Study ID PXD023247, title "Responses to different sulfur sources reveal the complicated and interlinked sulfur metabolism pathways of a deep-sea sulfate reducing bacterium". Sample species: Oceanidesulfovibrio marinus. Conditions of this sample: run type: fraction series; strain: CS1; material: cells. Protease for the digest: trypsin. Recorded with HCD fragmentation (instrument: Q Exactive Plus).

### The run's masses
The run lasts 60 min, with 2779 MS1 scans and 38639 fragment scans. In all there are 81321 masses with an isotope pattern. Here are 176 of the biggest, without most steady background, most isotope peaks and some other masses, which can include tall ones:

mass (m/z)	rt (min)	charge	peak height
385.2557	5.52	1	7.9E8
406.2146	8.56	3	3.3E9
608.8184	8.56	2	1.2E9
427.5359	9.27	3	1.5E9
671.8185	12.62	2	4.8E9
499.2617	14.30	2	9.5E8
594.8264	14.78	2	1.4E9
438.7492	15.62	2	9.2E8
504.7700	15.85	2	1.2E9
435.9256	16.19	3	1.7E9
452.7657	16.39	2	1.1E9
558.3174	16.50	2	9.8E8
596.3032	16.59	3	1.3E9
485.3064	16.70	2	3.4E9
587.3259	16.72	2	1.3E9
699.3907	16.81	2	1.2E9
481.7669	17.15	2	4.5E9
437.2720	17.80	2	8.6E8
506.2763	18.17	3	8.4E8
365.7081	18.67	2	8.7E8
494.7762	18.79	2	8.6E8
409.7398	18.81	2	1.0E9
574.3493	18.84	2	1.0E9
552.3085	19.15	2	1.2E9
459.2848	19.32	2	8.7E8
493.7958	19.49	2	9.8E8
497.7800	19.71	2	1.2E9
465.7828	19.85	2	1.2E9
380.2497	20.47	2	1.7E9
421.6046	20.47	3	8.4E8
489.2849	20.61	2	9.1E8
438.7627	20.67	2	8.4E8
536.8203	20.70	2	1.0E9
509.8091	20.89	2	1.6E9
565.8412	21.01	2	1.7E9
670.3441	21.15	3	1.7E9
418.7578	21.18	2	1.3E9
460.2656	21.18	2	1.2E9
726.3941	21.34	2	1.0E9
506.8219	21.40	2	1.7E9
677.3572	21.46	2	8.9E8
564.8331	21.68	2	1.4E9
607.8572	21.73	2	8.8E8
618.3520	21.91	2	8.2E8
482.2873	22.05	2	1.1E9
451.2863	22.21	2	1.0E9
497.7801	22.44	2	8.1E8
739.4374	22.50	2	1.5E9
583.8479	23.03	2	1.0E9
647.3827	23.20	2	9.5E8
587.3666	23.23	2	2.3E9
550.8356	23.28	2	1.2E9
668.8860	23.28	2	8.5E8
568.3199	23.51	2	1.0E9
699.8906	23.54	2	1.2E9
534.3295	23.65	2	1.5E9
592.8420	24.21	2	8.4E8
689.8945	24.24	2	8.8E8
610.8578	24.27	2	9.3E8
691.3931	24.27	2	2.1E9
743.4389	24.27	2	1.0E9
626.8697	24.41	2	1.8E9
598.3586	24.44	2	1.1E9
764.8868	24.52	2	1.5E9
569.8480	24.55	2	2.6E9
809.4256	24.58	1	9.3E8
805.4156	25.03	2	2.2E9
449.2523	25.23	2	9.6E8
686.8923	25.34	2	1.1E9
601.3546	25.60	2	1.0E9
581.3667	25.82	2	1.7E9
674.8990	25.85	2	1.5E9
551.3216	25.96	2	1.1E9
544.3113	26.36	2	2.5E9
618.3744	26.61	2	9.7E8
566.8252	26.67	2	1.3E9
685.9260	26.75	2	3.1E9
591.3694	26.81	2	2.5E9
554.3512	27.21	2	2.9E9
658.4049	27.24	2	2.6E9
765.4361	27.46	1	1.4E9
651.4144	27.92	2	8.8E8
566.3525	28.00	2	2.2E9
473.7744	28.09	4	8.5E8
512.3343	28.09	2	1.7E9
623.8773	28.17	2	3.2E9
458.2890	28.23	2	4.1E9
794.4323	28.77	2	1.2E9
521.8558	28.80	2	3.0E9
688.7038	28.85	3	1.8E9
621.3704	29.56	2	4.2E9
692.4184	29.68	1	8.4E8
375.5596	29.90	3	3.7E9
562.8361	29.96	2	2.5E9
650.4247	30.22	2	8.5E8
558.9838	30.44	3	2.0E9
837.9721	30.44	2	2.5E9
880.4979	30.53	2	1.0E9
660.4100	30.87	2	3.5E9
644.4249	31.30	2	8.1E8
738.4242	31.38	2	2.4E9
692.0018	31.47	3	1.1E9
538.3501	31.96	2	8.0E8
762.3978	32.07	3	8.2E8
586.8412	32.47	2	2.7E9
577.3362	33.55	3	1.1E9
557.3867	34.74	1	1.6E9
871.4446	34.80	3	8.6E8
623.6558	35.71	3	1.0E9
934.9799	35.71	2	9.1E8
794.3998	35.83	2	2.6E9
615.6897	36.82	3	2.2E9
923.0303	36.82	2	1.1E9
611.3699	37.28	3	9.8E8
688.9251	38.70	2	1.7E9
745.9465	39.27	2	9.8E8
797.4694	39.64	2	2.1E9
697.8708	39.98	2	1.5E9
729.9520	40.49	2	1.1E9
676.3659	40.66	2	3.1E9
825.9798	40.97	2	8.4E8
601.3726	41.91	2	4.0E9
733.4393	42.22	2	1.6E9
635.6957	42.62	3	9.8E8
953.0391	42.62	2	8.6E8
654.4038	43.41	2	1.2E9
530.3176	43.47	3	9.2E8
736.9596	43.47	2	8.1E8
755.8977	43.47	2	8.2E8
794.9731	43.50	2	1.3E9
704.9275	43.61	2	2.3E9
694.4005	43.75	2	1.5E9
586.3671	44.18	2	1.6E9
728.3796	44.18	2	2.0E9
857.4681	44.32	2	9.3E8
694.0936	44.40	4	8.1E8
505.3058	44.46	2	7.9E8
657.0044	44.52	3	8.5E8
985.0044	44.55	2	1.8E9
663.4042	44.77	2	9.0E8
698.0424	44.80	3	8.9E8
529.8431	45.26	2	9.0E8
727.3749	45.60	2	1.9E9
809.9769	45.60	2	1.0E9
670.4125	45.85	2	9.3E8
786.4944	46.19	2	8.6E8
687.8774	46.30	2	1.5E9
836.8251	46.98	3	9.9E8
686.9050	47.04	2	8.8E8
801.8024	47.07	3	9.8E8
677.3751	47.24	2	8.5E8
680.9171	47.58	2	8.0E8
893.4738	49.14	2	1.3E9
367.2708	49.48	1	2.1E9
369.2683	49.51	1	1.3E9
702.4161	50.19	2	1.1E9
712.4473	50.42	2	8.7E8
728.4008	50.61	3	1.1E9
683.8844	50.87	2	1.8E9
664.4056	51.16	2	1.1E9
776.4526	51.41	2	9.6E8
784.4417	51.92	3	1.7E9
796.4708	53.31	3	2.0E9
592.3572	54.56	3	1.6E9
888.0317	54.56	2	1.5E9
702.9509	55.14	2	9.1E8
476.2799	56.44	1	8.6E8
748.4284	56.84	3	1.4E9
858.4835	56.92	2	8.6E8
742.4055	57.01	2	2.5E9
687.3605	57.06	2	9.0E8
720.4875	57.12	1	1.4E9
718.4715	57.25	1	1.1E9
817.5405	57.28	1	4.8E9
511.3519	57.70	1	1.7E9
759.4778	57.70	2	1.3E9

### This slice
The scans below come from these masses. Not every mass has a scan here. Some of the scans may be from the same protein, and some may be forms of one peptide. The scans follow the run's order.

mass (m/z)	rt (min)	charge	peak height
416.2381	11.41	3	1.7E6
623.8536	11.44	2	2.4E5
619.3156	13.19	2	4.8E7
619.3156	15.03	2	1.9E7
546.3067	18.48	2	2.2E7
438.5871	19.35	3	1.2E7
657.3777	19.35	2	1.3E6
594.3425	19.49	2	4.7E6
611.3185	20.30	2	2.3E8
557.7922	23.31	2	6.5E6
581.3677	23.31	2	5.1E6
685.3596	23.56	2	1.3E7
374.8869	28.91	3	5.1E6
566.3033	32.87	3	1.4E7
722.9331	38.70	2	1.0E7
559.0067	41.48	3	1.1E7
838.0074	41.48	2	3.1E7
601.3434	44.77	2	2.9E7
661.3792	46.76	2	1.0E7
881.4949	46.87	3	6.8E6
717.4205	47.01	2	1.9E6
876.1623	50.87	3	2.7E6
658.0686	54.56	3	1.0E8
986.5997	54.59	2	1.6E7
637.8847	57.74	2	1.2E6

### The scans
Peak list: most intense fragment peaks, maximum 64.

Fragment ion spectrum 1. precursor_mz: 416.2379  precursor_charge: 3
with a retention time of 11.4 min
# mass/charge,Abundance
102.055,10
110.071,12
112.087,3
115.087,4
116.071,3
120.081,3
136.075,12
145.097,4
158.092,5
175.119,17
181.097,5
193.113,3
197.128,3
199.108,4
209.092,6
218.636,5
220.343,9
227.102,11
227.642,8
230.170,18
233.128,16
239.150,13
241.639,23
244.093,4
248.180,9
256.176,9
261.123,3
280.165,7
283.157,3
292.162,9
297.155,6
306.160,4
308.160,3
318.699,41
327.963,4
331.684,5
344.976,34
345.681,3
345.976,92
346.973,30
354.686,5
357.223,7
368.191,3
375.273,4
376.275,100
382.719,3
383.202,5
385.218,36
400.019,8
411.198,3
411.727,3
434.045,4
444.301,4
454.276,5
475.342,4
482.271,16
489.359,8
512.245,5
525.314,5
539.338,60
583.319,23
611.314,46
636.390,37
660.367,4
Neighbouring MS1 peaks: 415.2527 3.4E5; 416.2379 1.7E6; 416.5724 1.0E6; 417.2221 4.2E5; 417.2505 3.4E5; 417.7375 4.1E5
Peak labels:
376.275	y1
539.338	y2
636.390	y3
318.699	y3(2+)
256.176	b2
385.218	b3
193.113	b3(2+)
482.271	b4
241.639	b4(2+)
611.314	b5
306.160	b5(2+)
354.686	b6(2+)
239.150	b2-NH3
120.081	b2-NH3(2+)
368.191	b3-NH3
233.128	b4-NH3(2+)
297.155	b5-H2O(2+)
345.681	b6-H2O(2+)
357.223	a3
454.276	a4
583.319	a5
199.108	int(EP-CO)
209.092	int(EP-H2O)
227.102	int(EP)
261.123	int(PY)
383.202	int(REP)
512.245	int(REPE)
102.055	immonium E
112.087	immonium R-NH3
136.075	immonium Y
230.170	intact tag
Best match: VREPEPYK(+229.16)
Probability: 0.99
Could also be: none found

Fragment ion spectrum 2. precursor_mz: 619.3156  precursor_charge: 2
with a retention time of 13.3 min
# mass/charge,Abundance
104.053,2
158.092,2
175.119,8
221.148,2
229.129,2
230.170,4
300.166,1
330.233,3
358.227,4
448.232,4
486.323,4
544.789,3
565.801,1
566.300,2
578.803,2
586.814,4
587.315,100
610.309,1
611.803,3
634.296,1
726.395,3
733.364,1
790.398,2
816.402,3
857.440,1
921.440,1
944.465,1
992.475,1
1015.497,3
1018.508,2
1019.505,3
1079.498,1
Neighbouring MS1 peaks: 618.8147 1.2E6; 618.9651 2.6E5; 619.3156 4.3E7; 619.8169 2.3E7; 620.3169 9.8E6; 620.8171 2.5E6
Peak labels:
175.119	y1
448.232	y4
634.296	y6
733.364	y7
358.227	b1
790.398	b5
921.440	b6
992.475	b7
158.092	y1-NH3
229.129	y2-NH3
300.166	y3-NH3
816.402	y8-CH4SO
726.395	b5-CH4SO
857.440	b6-CH4SO
330.233	a1
587.315	prec-CH4SO(2+)
610.309	prec-H2O(2+)
104.053	immonium M
230.170	intact tag
Best match: (+229.16)-QM(+15.99)VGEMAAR
Probability: 0.99
Could also be: none found

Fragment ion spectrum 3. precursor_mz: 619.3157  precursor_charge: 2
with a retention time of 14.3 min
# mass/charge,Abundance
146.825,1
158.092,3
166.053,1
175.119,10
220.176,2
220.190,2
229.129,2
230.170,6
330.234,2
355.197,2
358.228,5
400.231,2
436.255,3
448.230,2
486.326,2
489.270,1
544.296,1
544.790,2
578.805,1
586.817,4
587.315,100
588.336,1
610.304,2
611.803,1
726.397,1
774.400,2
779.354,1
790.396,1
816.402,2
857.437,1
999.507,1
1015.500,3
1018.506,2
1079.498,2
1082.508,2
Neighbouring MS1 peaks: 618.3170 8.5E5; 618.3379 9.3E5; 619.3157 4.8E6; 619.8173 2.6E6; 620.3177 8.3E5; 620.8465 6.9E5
Peak labels:
175.119	y1
358.228	b1
489.270	b2
588.336	b3
774.400	b5
158.092	y1-NH3
229.129	y2-NH3
400.231	y4-CH4SO
816.402	y8-CH4SO
857.437	b6-CH4SO
999.507	b8-CH4SO
330.234	a1
587.315	prec-CH4SO(2+)
610.304	prec-H2O(2+)
230.170	intact tag
Best match: (+229.16)-QMVGEM(+15.99)AAR
Probability: 0.95
Could also be: none found

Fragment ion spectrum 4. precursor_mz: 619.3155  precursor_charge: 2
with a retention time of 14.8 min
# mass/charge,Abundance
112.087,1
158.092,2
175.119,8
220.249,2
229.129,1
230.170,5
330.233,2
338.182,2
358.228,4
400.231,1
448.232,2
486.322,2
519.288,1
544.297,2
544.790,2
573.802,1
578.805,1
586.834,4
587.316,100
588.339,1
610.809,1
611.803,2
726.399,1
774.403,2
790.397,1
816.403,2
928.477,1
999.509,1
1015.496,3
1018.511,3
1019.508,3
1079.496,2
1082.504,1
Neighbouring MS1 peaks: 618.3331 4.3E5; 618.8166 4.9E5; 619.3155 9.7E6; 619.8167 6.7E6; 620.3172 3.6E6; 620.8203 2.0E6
Peak labels:
175.119	y1
448.232	y4
358.228	b1
790.397	b5
158.092	y1-NH3
229.129	y2-NH3
816.403	y8-CH4SO
587.316	b3-NH3
726.399	b5-CH4SO
928.477	b7-CH4SO
999.509	b8-CH4SO
330.233	a1
610.809	prec-NH3(2+)
112.087	immonium R-NH3
230.170	intact tag
Best match: (+229.16)-QM(+15.99)VGEMAAR
Probability: 0.45
Could also be: (+229.16)-QMVGEM(+15.99)AAR - 0.40
Localization is not certain.

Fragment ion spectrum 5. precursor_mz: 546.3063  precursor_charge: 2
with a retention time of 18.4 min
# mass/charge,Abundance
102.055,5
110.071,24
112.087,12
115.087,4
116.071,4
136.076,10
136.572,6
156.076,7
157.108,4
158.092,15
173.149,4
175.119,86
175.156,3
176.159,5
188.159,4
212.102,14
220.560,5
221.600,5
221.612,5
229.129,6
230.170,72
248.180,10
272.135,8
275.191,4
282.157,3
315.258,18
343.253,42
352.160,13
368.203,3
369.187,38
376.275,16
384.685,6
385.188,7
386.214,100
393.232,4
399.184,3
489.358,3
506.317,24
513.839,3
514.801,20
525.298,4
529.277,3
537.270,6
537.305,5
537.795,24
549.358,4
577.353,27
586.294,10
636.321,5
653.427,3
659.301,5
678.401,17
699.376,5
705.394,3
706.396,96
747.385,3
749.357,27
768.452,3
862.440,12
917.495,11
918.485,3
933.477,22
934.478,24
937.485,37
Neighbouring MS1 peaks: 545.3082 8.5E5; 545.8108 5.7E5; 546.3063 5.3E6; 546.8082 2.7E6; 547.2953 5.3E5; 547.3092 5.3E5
Peak labels:
175.119	y1
386.214	y3
586.294	y5
749.357	y6
343.253	b1
506.317	b2
577.353	b3
706.396	b4
917.495	b6
157.108	y1-H2O
158.092	y1-NH3
272.135	y2-NH3
368.203	y3-H2O
369.187	y3-NH3
315.258	a1
549.358	a3
678.401	a4
537.305	prec-H2O(2+)
537.795	prec-NH3(2+)
212.102	int(PN)
102.055	immonium E
112.087	immonium R-NH3
136.076	immonium Y
230.170	intact tag
Best match: (+229.16)-LYAEPNR
Probability: 0.95
Could also be: none found

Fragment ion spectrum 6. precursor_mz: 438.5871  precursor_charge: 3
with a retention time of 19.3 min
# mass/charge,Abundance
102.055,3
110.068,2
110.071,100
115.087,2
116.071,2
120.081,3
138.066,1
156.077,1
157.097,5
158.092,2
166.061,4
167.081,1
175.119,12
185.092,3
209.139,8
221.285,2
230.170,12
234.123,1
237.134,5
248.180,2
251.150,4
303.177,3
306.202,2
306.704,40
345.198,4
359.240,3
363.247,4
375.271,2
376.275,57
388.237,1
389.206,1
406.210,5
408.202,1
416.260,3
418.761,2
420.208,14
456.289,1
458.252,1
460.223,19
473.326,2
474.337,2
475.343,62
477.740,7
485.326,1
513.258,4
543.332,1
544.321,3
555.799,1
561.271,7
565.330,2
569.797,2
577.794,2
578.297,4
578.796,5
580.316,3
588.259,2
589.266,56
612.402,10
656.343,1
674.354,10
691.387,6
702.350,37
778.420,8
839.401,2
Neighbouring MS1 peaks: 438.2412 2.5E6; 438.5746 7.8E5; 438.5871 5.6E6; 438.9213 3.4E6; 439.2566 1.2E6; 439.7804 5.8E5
Peak labels:
376.275	y1
475.343	y2
612.402	y3
306.704	y3(2+)
363.247	y4(2+)
345.198	b1
460.223	b2
589.266	b3
702.350	b4
839.401	b5
420.208	b5(2+)
418.761	y5-H2O(2+)
561.271	a3
674.354	a4
209.139	int(HV-CO)
237.134	int(HV)
251.150	int(IH)
102.055	immonium E
110.071	immonium H
230.170	intact tag
Best match: (+229.16)-DDEIHVK(+229.16)
Probability: 0.99
Could also be: none found

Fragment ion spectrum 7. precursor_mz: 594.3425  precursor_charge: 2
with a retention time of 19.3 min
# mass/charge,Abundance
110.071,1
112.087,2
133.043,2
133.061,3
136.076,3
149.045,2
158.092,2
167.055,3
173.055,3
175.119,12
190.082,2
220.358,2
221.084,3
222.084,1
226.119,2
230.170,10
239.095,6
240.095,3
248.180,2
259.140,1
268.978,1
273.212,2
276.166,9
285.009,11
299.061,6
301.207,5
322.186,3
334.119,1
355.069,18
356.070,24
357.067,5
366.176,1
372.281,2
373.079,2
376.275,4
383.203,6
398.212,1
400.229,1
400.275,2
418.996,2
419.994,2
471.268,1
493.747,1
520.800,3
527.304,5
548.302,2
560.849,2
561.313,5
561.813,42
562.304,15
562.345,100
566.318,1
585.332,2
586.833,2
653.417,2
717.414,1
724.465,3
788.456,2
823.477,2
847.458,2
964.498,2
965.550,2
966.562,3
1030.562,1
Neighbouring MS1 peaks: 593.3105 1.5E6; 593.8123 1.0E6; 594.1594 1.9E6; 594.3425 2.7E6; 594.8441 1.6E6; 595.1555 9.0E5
Peak labels:
175.119	y1
400.229	y3
471.268	y4
301.207	b1
400.275	b2
717.414	b5
788.456	b6
158.092	y1-NH3
383.203	y3-NH3
823.477	y8-CH4SO
653.417	b5-CH4SO
273.212	a1
372.281	a2
562.345	prec-CH4SO(2+)
585.332	prec-H2O(2+)
112.087	immonium R-NH3
230.170	intact tag
Best match: (+229.16)-AVGM(+15.99)LAPQR
Probability: 0.90
Could also be: none found

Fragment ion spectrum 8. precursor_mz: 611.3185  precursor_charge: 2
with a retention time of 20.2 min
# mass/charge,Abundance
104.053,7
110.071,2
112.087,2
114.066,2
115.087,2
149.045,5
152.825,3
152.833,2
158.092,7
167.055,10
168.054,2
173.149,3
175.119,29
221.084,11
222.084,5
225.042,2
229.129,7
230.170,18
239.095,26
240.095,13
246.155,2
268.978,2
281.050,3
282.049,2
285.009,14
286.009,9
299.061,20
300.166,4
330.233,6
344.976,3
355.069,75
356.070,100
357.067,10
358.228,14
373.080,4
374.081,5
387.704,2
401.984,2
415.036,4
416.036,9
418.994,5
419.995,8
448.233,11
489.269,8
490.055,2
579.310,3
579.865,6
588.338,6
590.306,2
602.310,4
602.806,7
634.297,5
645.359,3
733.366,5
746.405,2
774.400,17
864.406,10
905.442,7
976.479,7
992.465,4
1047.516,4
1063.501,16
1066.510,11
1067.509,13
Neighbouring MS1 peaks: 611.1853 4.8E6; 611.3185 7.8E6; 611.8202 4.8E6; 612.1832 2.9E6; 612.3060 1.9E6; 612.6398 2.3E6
Compared with scan 2, this peptide measures about 15.99 Da lighter. Shared peaks include that scan's b1, y1, y4, y6 and y7. Shifted by that mass: scan 2's b5 to 774.400, b6 to 905.442, b7 to 976.479.
Peak labels:
175.119	y1
246.155	y2
448.233	y4
634.297	y6
733.366	y7
864.406	y8
358.228	b1
489.269	b2
588.338	b3
645.359	b4
774.400	b5
905.442	b6
976.479	b7
1047.516	b8
158.092	y1-NH3
229.129	y2-NH3
300.166	y3-NH3
330.233	a1
746.405	a5
602.310	prec-H2O(2+)
602.806	prec-NH3(2+)
104.053	immonium M
112.087	immonium R-NH3
230.170	intact tag
Best match: (+229.16)-QMVGEMAAR
Probability: 0.99
Could also be: none found

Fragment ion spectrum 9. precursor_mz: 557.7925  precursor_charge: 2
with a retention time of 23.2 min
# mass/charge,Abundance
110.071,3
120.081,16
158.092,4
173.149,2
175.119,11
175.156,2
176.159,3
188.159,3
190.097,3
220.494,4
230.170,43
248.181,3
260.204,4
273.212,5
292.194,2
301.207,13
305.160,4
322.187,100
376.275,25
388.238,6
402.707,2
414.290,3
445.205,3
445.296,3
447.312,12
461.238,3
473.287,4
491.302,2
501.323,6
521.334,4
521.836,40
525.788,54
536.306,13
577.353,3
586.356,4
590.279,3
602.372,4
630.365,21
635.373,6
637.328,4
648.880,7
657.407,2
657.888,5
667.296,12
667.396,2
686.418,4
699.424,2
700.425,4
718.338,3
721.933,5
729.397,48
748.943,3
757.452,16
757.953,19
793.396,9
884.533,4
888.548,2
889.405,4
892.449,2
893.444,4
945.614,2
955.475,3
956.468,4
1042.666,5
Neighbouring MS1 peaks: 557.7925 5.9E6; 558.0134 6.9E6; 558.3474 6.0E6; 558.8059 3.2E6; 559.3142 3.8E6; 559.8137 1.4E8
Peak labels:
175.119	y1
322.187	y2
637.328	y5
793.396	b5
158.092	y1-NH3
305.160	y2-NH3
729.397	b5-CH4SO
120.081	immonium F
230.170	intact tag
Best match: (+229.16)-M(+15.99)TLSDFR
Probability: 0.95
Could also be: none found
Probable second peptide in the scan: (+229.16)-ASLEPPK(+229.16)DK(+229.16) [z=3] - y1 376.275, b2 388.238, y2 491.302, b3 501.323, b4 630.365, y4 945.614, y5 1042.666

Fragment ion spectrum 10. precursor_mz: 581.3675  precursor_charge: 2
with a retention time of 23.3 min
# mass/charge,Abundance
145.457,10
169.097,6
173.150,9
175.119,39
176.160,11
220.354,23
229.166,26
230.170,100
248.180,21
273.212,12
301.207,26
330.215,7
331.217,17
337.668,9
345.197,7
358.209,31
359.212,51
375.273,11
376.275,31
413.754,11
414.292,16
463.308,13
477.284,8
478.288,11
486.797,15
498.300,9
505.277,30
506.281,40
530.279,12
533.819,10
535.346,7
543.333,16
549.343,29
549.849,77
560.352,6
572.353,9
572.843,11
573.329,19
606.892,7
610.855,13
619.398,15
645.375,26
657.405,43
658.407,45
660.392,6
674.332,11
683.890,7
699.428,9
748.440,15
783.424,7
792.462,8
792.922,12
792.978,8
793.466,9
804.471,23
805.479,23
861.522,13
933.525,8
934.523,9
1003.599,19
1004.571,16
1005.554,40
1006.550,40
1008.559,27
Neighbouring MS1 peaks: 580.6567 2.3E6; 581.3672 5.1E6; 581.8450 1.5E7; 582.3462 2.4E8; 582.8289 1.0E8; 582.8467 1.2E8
Peak labels:
376.275	y1
463.308	y2
619.398	y4
748.440	y5
861.522	y6
301.207	b1
414.292	b2
543.333	b3
699.428	b5
273.212	a1
230.170	intact tag
Best match: (+229.16)-AIEGVSK(+229.16)
Probability: 0.60
Could also be: none found

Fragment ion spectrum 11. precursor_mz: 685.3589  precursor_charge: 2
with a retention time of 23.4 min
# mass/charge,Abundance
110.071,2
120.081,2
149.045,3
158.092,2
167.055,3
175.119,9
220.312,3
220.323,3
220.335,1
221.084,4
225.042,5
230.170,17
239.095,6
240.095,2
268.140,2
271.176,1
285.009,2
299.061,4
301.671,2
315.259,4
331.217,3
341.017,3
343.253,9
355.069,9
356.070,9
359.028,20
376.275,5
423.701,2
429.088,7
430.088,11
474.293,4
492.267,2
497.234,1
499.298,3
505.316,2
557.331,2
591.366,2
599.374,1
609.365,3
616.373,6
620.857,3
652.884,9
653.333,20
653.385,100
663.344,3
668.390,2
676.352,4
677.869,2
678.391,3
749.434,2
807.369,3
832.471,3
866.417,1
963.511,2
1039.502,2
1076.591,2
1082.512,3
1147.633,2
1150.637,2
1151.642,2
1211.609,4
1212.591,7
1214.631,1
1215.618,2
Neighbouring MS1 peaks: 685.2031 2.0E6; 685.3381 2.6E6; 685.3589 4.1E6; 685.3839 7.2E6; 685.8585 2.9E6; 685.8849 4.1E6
Peak labels:
175.119	y1
1039.502	y9
331.217	b1
1082.512	b8
158.092	y1-NH3
271.176	y2-NH3
676.352	prec-H2O(2+)
120.081	immonium F
230.170	intact tag
Best match: (+229.16)-TTGC(+57.02)QSFALR
Probability: 0.90
Could also be: none found

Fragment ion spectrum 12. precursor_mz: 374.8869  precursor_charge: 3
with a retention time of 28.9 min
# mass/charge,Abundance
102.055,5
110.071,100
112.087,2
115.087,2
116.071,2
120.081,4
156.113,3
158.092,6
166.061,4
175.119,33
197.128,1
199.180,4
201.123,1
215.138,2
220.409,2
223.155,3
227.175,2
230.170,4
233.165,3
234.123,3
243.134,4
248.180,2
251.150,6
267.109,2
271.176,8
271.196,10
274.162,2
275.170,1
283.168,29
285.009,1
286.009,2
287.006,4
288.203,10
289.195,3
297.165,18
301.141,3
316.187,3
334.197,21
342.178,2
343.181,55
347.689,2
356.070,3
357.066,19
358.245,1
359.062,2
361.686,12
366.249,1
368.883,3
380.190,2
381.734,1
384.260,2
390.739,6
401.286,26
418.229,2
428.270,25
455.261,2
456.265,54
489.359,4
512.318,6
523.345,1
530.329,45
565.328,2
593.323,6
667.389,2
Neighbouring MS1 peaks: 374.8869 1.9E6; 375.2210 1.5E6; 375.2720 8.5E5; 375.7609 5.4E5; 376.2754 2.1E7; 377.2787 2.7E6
Peak labels:
175.119	y1
288.203	y2
401.286	y3
530.329	y4
158.092	y1-NH3
271.176	y2-NH3
384.260	y3-NH3
512.318	y4-H2O
368.883	prec-H2O(3+)
102.055	immonium E
112.087	immonium R-NH3
120.081	immonium F
230.170	intact tag
Best match: (+229.16)-SFEELLR
Probability: 0.90
Could also be: none found

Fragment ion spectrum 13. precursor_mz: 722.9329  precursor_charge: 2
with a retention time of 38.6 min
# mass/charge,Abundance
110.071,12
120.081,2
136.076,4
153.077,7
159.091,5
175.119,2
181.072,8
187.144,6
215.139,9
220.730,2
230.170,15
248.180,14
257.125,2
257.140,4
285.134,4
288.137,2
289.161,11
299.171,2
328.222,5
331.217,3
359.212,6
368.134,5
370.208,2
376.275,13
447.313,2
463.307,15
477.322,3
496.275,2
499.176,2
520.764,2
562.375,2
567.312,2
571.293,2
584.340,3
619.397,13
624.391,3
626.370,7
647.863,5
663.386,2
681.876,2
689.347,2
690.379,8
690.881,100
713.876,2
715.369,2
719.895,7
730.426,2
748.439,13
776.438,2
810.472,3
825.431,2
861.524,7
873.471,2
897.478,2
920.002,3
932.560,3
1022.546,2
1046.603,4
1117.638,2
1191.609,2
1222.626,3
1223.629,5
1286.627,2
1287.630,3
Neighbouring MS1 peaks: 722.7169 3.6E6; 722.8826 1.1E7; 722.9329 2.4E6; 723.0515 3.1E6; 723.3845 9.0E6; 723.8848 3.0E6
Peak labels:
376.275	y1
463.307	y2
562.375	y3
619.397	y4
748.439	y5
861.524	y6
932.560	y7
1046.603	y8
1117.638	y9
215.139	b2
328.222	b3
584.340	b6
730.426	y5-H2O
496.275	b5-NH3
567.312	b6-NH3
187.144	a2
257.125	int(ANA)
299.171	int(LAN)
370.208	int(LANA)
230.170	intact tag
Best match: TLLANAIEGVSK(+229.16)
Probability: 0.99
Could also be: none found

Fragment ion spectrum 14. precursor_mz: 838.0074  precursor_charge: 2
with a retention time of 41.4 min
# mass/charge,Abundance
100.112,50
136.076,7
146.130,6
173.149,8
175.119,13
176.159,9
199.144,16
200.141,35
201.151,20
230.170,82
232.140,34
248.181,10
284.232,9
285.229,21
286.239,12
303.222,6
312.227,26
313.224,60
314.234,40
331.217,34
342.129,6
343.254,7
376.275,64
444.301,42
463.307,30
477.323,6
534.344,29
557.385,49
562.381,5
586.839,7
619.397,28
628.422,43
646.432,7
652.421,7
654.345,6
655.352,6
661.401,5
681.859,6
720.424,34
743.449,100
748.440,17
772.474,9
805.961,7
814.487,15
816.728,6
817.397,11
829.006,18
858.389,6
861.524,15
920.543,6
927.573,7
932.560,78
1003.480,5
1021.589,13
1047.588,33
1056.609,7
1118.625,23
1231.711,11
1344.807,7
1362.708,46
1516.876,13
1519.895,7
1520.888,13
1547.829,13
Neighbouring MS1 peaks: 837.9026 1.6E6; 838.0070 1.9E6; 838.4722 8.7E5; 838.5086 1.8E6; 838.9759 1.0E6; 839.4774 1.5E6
Against scan 13, the neutral mass is about 230.15 Da heavier. Shared peaks include that scan's y1, y2, y3, y4, y5, y6 and y7. Shifted by that mass: scan 13's b6 to 814.487.
Peak labels:
376.275	y1
463.307	y2
562.381	y3
619.397	y4
748.440	y5
861.524	y6
932.560	y7
1047.588	y8
1118.625	y9
1231.711	y10
331.217	b1
444.301	b2
557.385	b3
628.422	b4
743.449	b5
814.487	b6
927.573	b7
1056.609	b8
303.222	a1
829.006	prec-H2O(2+)
230.170	intact tag
Best match: (+229.16)-TLLAN(+0.98)AIEGVSK(+229.16)
Probability: 0.99
Could also be: none found

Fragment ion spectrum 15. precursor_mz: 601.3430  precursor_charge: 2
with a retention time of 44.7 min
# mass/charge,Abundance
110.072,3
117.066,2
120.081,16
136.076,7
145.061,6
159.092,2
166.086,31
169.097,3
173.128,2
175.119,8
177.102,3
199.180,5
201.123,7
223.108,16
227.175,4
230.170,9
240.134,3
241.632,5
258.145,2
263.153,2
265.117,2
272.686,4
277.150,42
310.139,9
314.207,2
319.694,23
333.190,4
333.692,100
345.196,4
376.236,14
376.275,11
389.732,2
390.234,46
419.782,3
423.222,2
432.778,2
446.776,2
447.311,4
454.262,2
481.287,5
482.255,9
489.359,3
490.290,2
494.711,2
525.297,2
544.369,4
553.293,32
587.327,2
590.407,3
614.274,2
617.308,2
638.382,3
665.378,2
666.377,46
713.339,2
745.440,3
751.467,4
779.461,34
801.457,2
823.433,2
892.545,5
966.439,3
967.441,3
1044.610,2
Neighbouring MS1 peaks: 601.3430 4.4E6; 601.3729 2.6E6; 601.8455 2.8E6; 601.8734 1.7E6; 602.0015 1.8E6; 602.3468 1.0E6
Peak labels:
166.086	y1
223.108	y2
310.139	y3
423.222	y4
345.196	b1
482.255	b2
553.293	b3
666.377	b4
333.692	b4(2+)
779.461	b5
390.234	b5(2+)
892.545	b6
446.776	b6(2+)
490.290	b7(2+)
481.287	b7-H2O(2+)
454.262	a2
525.297	a3
638.382	a4
751.467	a5
117.066	int(SG-CO)
145.061	int(SG)
173.128	int(IS-CO)
199.180	int(LL-CO)
201.123	int(IS)
227.175	int(LL)
240.134	int(ISG-H2O)
258.145	int(ISG)
314.207	int(LIS)
110.072	immonium H
120.081	immonium F
230.170	intact tag
Best match: (+229.16)-DHALLISGF
Probability: 0.99
Could also be: none found

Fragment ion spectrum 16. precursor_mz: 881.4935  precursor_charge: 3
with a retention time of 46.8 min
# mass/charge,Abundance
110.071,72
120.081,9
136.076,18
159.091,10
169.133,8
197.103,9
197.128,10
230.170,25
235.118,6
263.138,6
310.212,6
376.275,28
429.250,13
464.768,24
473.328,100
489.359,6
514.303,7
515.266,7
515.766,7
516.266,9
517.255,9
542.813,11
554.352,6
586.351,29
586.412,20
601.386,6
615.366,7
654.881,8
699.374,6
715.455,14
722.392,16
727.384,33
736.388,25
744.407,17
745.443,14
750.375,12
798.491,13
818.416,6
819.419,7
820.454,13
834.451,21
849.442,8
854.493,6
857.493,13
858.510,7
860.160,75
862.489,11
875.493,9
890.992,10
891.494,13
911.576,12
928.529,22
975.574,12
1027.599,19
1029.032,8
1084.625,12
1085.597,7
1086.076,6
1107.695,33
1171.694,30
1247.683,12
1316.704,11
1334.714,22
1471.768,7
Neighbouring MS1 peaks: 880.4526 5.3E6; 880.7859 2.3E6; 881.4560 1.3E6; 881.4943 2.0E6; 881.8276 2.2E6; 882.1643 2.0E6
Peak labels:
376.275	y1
473.328	y2
586.412	y3
715.455	y4
862.489	y5
975.574	y6
1171.694	y8
586.351	y8(2+)
654.881	y9(2+)
615.366	b4
744.407	b5
857.493	b6
928.529	b7
1027.599	b8
1084.625	b9
1247.683	b10
1334.714	b11
1471.768	b12
736.388	b12(2+)
834.451	b14(2+)
890.992	b15(2+)
1029.032	b17(2+)
798.491	y5-CH4SO
911.576	y6-CH4SO
1107.695	y8-CH4SO
554.352	y8-CH4SO(2+)
727.384	b5-NH3
1316.704	b11-H2O
860.160	prec-CH4SO(3+)
875.493	prec-H2O(3+)
169.133	int(PV-CO)
197.128	int(PV)
235.118	int(HP)
310.212	int(PVL)
699.374	int(PVLM(+15.99)EL)
110.071	immonium H
136.076	immonium Y
230.170	intact tag
891.494	b15(2+) iso1
Best match: (+229.16)-GNTIELAVGYSHPVLM(+15.99)ELPK(+229.16)
Probability: 0.99
Could also be: none found

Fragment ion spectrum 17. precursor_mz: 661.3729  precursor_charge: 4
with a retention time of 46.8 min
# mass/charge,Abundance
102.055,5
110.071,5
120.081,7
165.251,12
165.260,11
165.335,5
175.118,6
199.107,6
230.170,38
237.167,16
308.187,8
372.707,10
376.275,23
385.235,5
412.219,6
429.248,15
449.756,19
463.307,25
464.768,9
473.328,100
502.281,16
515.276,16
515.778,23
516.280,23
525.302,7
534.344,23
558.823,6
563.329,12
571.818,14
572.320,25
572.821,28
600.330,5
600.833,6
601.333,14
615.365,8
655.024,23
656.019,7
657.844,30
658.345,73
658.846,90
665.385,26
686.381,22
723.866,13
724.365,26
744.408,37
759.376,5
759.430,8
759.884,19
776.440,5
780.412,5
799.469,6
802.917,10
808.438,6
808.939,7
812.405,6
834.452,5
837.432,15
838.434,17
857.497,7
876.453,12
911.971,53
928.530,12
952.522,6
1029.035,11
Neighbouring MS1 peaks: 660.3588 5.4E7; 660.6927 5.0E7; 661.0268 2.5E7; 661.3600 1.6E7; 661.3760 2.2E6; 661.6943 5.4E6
The same neutral mass as scan 16, at another charge and at about the same time. The peaks in common include scan 16's b4, b5, b6, b7, b14(2+), b17(2+), y1 and y2.
Peak labels:
376.275	y1
473.328	y2
237.167	y2(2+)
808.438	y12(2+)
572.320	y13(3+)
502.281	b3
615.365	b4
744.408	b5
857.497	b6
928.530	b7
834.452	b14(2+)
1029.035	b17(2+)
776.440	y12-CH4SO(2+)
102.055	immonium E
110.071	immonium H
230.170	intact tag
808.939	y12(2+) iso1
Best match: (+229.16)-GNTIELAVGYSHPVLM(+15.99)ELPK(+229.16)
Probability: 0.99
Could also be: none found

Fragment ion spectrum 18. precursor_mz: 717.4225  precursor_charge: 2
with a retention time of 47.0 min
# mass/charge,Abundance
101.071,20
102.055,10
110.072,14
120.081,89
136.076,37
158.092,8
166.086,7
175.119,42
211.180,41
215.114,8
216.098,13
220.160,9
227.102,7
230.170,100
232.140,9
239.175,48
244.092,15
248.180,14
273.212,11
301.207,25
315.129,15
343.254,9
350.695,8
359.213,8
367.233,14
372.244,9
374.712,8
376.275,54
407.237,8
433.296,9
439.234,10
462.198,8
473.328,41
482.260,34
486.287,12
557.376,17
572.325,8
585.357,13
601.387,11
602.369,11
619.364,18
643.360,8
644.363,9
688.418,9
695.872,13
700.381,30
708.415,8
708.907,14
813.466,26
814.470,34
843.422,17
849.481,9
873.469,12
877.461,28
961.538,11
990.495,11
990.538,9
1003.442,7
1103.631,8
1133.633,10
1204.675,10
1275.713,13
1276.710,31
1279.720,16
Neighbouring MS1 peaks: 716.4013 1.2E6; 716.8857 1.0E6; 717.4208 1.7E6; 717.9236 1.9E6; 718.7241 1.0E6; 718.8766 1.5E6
Peak labels:
175.119	y1
232.140	y2
557.376	y5
849.481	y7
1133.633	y10
301.207	b1
372.244	b2
486.287	b3
585.357	b4
877.461	b6
990.538	b7
1103.631	b8
158.092	y1-NH3
215.114	y2-NH3
273.212	a1
708.415	prec-H2O(2+)
708.907	prec-NH3(2+)
102.055	immonium E
136.076	immonium Y
230.170	intact tag
Best match: (+229.16)-AANVYEILVGR
Probability: 0.99
Could also be: none found

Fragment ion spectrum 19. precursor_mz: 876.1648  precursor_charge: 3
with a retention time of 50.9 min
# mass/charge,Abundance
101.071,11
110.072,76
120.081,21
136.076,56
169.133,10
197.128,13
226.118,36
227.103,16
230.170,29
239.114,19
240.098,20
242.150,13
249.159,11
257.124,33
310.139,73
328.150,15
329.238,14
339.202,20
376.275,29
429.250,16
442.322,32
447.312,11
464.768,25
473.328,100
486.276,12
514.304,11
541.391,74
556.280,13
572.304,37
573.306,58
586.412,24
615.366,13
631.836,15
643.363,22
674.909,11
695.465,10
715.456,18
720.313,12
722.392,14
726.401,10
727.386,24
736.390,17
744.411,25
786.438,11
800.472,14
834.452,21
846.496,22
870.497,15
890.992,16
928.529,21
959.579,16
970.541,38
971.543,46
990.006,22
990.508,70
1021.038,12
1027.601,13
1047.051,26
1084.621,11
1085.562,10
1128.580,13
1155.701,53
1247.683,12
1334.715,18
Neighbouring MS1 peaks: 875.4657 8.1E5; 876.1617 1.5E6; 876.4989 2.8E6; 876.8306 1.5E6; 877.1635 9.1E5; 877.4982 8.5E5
Relative to scan 16, this peptide measures about 15.99 Da lighter. Recurring here: scan 16's b11, b12(2+), b14(2+), b15(2+), y1, y2, y3 and y4. Moved by the same mass, divided by the ion's charge: scan 16's b17(2+) to 1021.038, y5 to 846.496, y6 to 959.579, y8 to 1155.701.
Peak labels:
376.275	y1
473.328	y2
586.412	y3
715.456	y4
846.496	y5
959.579	y6
1155.701	y8
615.366	b4
744.411	b5
928.529	b7
1027.601	b8
1084.621	b9
1247.683	b10
1334.715	b11
736.390	b12(2+)
834.452	b14(2+)
890.992	b15(2+)
1021.038	b17(2+)
726.401	b5-H2O
727.386	b5-NH3
110.072	immonium H
136.076	immonium Y
230.170	intact tag
Best match: (+229.16)-GNTIELAVGYSHPVLMELPK(+229.16)
Probability: 0.99
Could also be: none found

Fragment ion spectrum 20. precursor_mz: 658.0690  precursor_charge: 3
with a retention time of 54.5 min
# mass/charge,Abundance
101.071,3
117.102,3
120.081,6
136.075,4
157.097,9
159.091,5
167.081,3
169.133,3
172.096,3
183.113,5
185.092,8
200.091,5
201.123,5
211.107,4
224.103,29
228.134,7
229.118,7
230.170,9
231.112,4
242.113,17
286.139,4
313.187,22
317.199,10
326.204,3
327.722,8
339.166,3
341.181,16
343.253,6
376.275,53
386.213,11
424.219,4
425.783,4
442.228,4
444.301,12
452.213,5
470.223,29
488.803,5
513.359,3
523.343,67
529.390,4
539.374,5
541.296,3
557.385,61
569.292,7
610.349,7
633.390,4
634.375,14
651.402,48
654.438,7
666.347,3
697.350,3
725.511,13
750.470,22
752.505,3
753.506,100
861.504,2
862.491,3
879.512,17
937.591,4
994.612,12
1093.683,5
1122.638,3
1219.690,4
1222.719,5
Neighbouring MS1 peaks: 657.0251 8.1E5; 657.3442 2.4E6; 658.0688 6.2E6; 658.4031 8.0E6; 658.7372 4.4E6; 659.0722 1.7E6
Peak labels:
376.275	y1
523.343	y2
651.402	y3
326.204	y3(2+)
750.470	y4
879.512	y5
1122.638	y8
1219.690	y9
610.349	y9(2+)
343.253	b1
444.301	b2
557.385	b3
654.438	b4
753.506	b5
937.591	b7
994.612	b8
1093.683	b9
1222.719	b10
633.390	y3-H2O
634.375	y3-NH3
861.504	y5-H2O
862.491	y5-NH3
539.374	b3-H2O
529.390	a3
725.511	a5
157.097	int(GV)
167.081	int(PS-H2O)
185.092	int(PS)
201.123	int(VE-CO)
211.107	int(VE-H2O)
224.103	int(PSG-H2O)
228.134	int(VQ)
229.118	int(VE)
242.113	int(PSG)
286.139	int(GVE)
341.181	int(VPSG)
470.223	int(PSGVE)
569.292	int(PSGVEV)
101.071	immonium Q
120.081	immonium F
230.170	intact tag
Best match: (+229.16)-LTIPVPSGVEVQFK(+229.16)
Probability: 0.99
Could also be: none found

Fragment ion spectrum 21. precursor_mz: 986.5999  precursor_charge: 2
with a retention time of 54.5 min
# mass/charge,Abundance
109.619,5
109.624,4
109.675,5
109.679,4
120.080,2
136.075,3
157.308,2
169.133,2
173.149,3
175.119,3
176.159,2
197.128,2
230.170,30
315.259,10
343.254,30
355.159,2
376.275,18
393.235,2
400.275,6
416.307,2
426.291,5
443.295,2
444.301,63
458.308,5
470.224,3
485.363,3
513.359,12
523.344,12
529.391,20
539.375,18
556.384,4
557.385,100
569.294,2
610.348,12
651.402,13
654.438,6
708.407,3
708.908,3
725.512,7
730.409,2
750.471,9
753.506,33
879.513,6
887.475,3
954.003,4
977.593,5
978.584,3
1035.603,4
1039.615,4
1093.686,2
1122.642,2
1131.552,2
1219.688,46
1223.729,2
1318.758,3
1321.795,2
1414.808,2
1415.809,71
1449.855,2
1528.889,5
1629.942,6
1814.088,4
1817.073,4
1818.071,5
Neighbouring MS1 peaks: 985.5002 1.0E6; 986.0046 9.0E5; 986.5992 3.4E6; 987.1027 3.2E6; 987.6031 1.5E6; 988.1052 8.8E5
The same neutral mass as scan 20, in a different charge state and at about the same time. Shared peaks include scan 20's y1, y2, y3, y4, y5, y8, y9 and y9(2+).
Peak labels:
376.275	y1
523.344	y2
651.402	y3
750.471	y4
879.513	y5
978.584	y6
1035.603	y7
1122.642	y8
1219.688	y9
610.348	y9(2+)
1318.758	y10
1415.809	y11
708.407	y11(2+)
1528.889	y12
1629.942	y13
343.254	b1
444.301	b2
557.385	b3
654.438	b4
753.506	b5
1093.686	b9
1321.795	b11
1449.855	b12
426.291	b2-H2O
539.375	b3-H2O
315.259	a1
416.307	a2
529.391	a3
725.512	a5
977.593	prec-H2O(2+)
169.133	int(PV-CO)
197.128	int(PV)
470.224	int(PSGVE)
569.294	int(PSGVEV)
120.080	immonium F
230.170	intact tag
708.908	y11(2+) iso1
Best match: (+229.16)-LTIPVPSGVEVQFK(+229.16)
Probability: 0.99
Could also be: none found

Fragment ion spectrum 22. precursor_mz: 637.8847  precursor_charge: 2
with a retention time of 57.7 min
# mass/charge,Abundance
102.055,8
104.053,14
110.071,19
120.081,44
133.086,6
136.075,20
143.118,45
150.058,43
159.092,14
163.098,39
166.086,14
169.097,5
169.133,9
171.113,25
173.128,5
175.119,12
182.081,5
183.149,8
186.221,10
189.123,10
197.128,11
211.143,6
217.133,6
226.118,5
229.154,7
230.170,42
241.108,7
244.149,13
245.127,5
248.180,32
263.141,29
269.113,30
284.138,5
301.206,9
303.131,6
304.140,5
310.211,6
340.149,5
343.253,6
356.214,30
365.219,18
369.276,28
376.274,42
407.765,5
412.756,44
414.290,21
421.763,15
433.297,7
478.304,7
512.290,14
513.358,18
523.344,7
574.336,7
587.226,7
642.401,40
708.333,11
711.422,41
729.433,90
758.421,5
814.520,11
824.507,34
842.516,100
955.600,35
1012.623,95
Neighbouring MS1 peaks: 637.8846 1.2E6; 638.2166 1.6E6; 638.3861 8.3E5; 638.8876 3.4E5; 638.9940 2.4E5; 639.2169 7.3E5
Peak labels:
150.058	y1
263.141	y2
301.206	b1
414.290	b2
513.358	b3
642.401	b4
729.433	b5
842.516	b6
955.600	b7
1012.623	b8
711.422	b5-H2O
824.507	b6-H2O
814.520	a6
143.118	int(LG-CO)
171.113	int(LG)
102.055	immonium E
104.053	immonium M
230.170	intact tag
Best match: (+229.16)-AIVESLLGIM
Probability: 0.99
Could also be: none found

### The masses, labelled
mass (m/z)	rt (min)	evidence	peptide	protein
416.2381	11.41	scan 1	VREPEPYK(+229.16)	rplF
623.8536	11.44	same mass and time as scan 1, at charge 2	VREPEPYK(+229.16)	rplF
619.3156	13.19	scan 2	(+229.16)-QM(+15.99)VGEMAAR	rplF
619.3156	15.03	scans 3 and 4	(+229.16)-QMVGEM(+15.99)AAR	rplF
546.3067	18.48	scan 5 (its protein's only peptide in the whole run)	(+229.16)-LYAEPNR	Alpha-D-ribose 1-methylphosphonate 5-triphosphate diphosphatase (A0ABX6NDS3) (rests on one peptide)
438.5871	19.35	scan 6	(+229.16)-DDEIHVK(+229.16)	rplF
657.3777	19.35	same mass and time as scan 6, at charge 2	(+229.16)-DDEIHVK(+229.16)	rplF
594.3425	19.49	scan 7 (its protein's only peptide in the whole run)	(+229.16)-AVGM(+15.99)LAPQR	Heme lyase CcmF/NrfE family subunit (A0ABX6NFC6) (rests on one peptide)
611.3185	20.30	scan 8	(+229.16)-QMVGEMAAR	rplF
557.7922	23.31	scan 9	(+229.16)-M(+15.99)TLSDFR	Cysteine rich repeat-containing protein (A0A6P1ZKI6)
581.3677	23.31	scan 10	(+229.16)-AIEGVSK(+229.16) (uncertain)	rplF, if the peptide is right
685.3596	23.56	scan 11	(+229.16)-TTGC(+57.02)QSFALR	Cysteine rich repeat-containing protein (A0A6P1ZKI6)
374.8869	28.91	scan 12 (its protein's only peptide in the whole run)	(+229.16)-SFEELLR	Uncharacterized protein (A0A6P1ZK07) (rests on one peptide)
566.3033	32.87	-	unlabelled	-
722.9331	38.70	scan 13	TLLANAIEGVSK(+229.16)	rplF
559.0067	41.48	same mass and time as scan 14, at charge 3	(+229.16)-TLLAN(+0.98)AIEGVSK(+229.16)	rplF
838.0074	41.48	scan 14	(+229.16)-TLLAN(+0.98)AIEGVSK(+229.16)	rplF
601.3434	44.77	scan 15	(+229.16)-DHALLISGF	Integration host factor subunit alpha (A0A6P1ZKF7)
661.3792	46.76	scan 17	(+229.16)-GNTIELAVGYSHPVLM(+15.99)ELPK(+229.16)	rplF
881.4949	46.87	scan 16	(+229.16)-GNTIELAVGYSHPVLM(+15.99)ELPK(+229.16)	rplF
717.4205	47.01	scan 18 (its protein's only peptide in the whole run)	(+229.16)-AANVYEILVGR	Tetratricopeptide repeat-containing protein (A0ABX6NIA1) (rests on one peptide)
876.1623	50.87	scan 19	(+229.16)-GNTIELAVGYSHPVLMELPK(+229.16)	rplF
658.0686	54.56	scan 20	(+229.16)-LTIPVPSGVEVQFK(+229.16)	rplF
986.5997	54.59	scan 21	(+229.16)-LTIPVPSGVEVQFK(+229.16)	rplF
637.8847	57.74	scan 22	(+229.16)-AIVESLLGIM	Integration host factor subunit alpha (A0A6P1ZKF7)

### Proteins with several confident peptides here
- Scans 1, 2, 3, 4, 6, 8, 13, 14, 16, 17, 19, 20 and 21: 6 peptides of Large ribosomal subunit protein uL6 (rplF, A0A6P1ZCN2). These scans cover residues 7-27, 70-81, 100-119, 138-146 and 150-157 of its 178 residues. Scan 10 may belong here too.
- Scans 9 and 11: 2 peptides of Cysteine rich repeat-containing protein (DQK91_09250, A0A6P1ZKI6). These scans cover residues 23-29 and 91-100 of its 114 residues.
- Scans 15 and 22: 2 peptides of Integration host factor subunit alpha (DQK91_03770, A0A6P1ZKF7). These scans cover residues 28-37 and 44-52 of its 97 residues.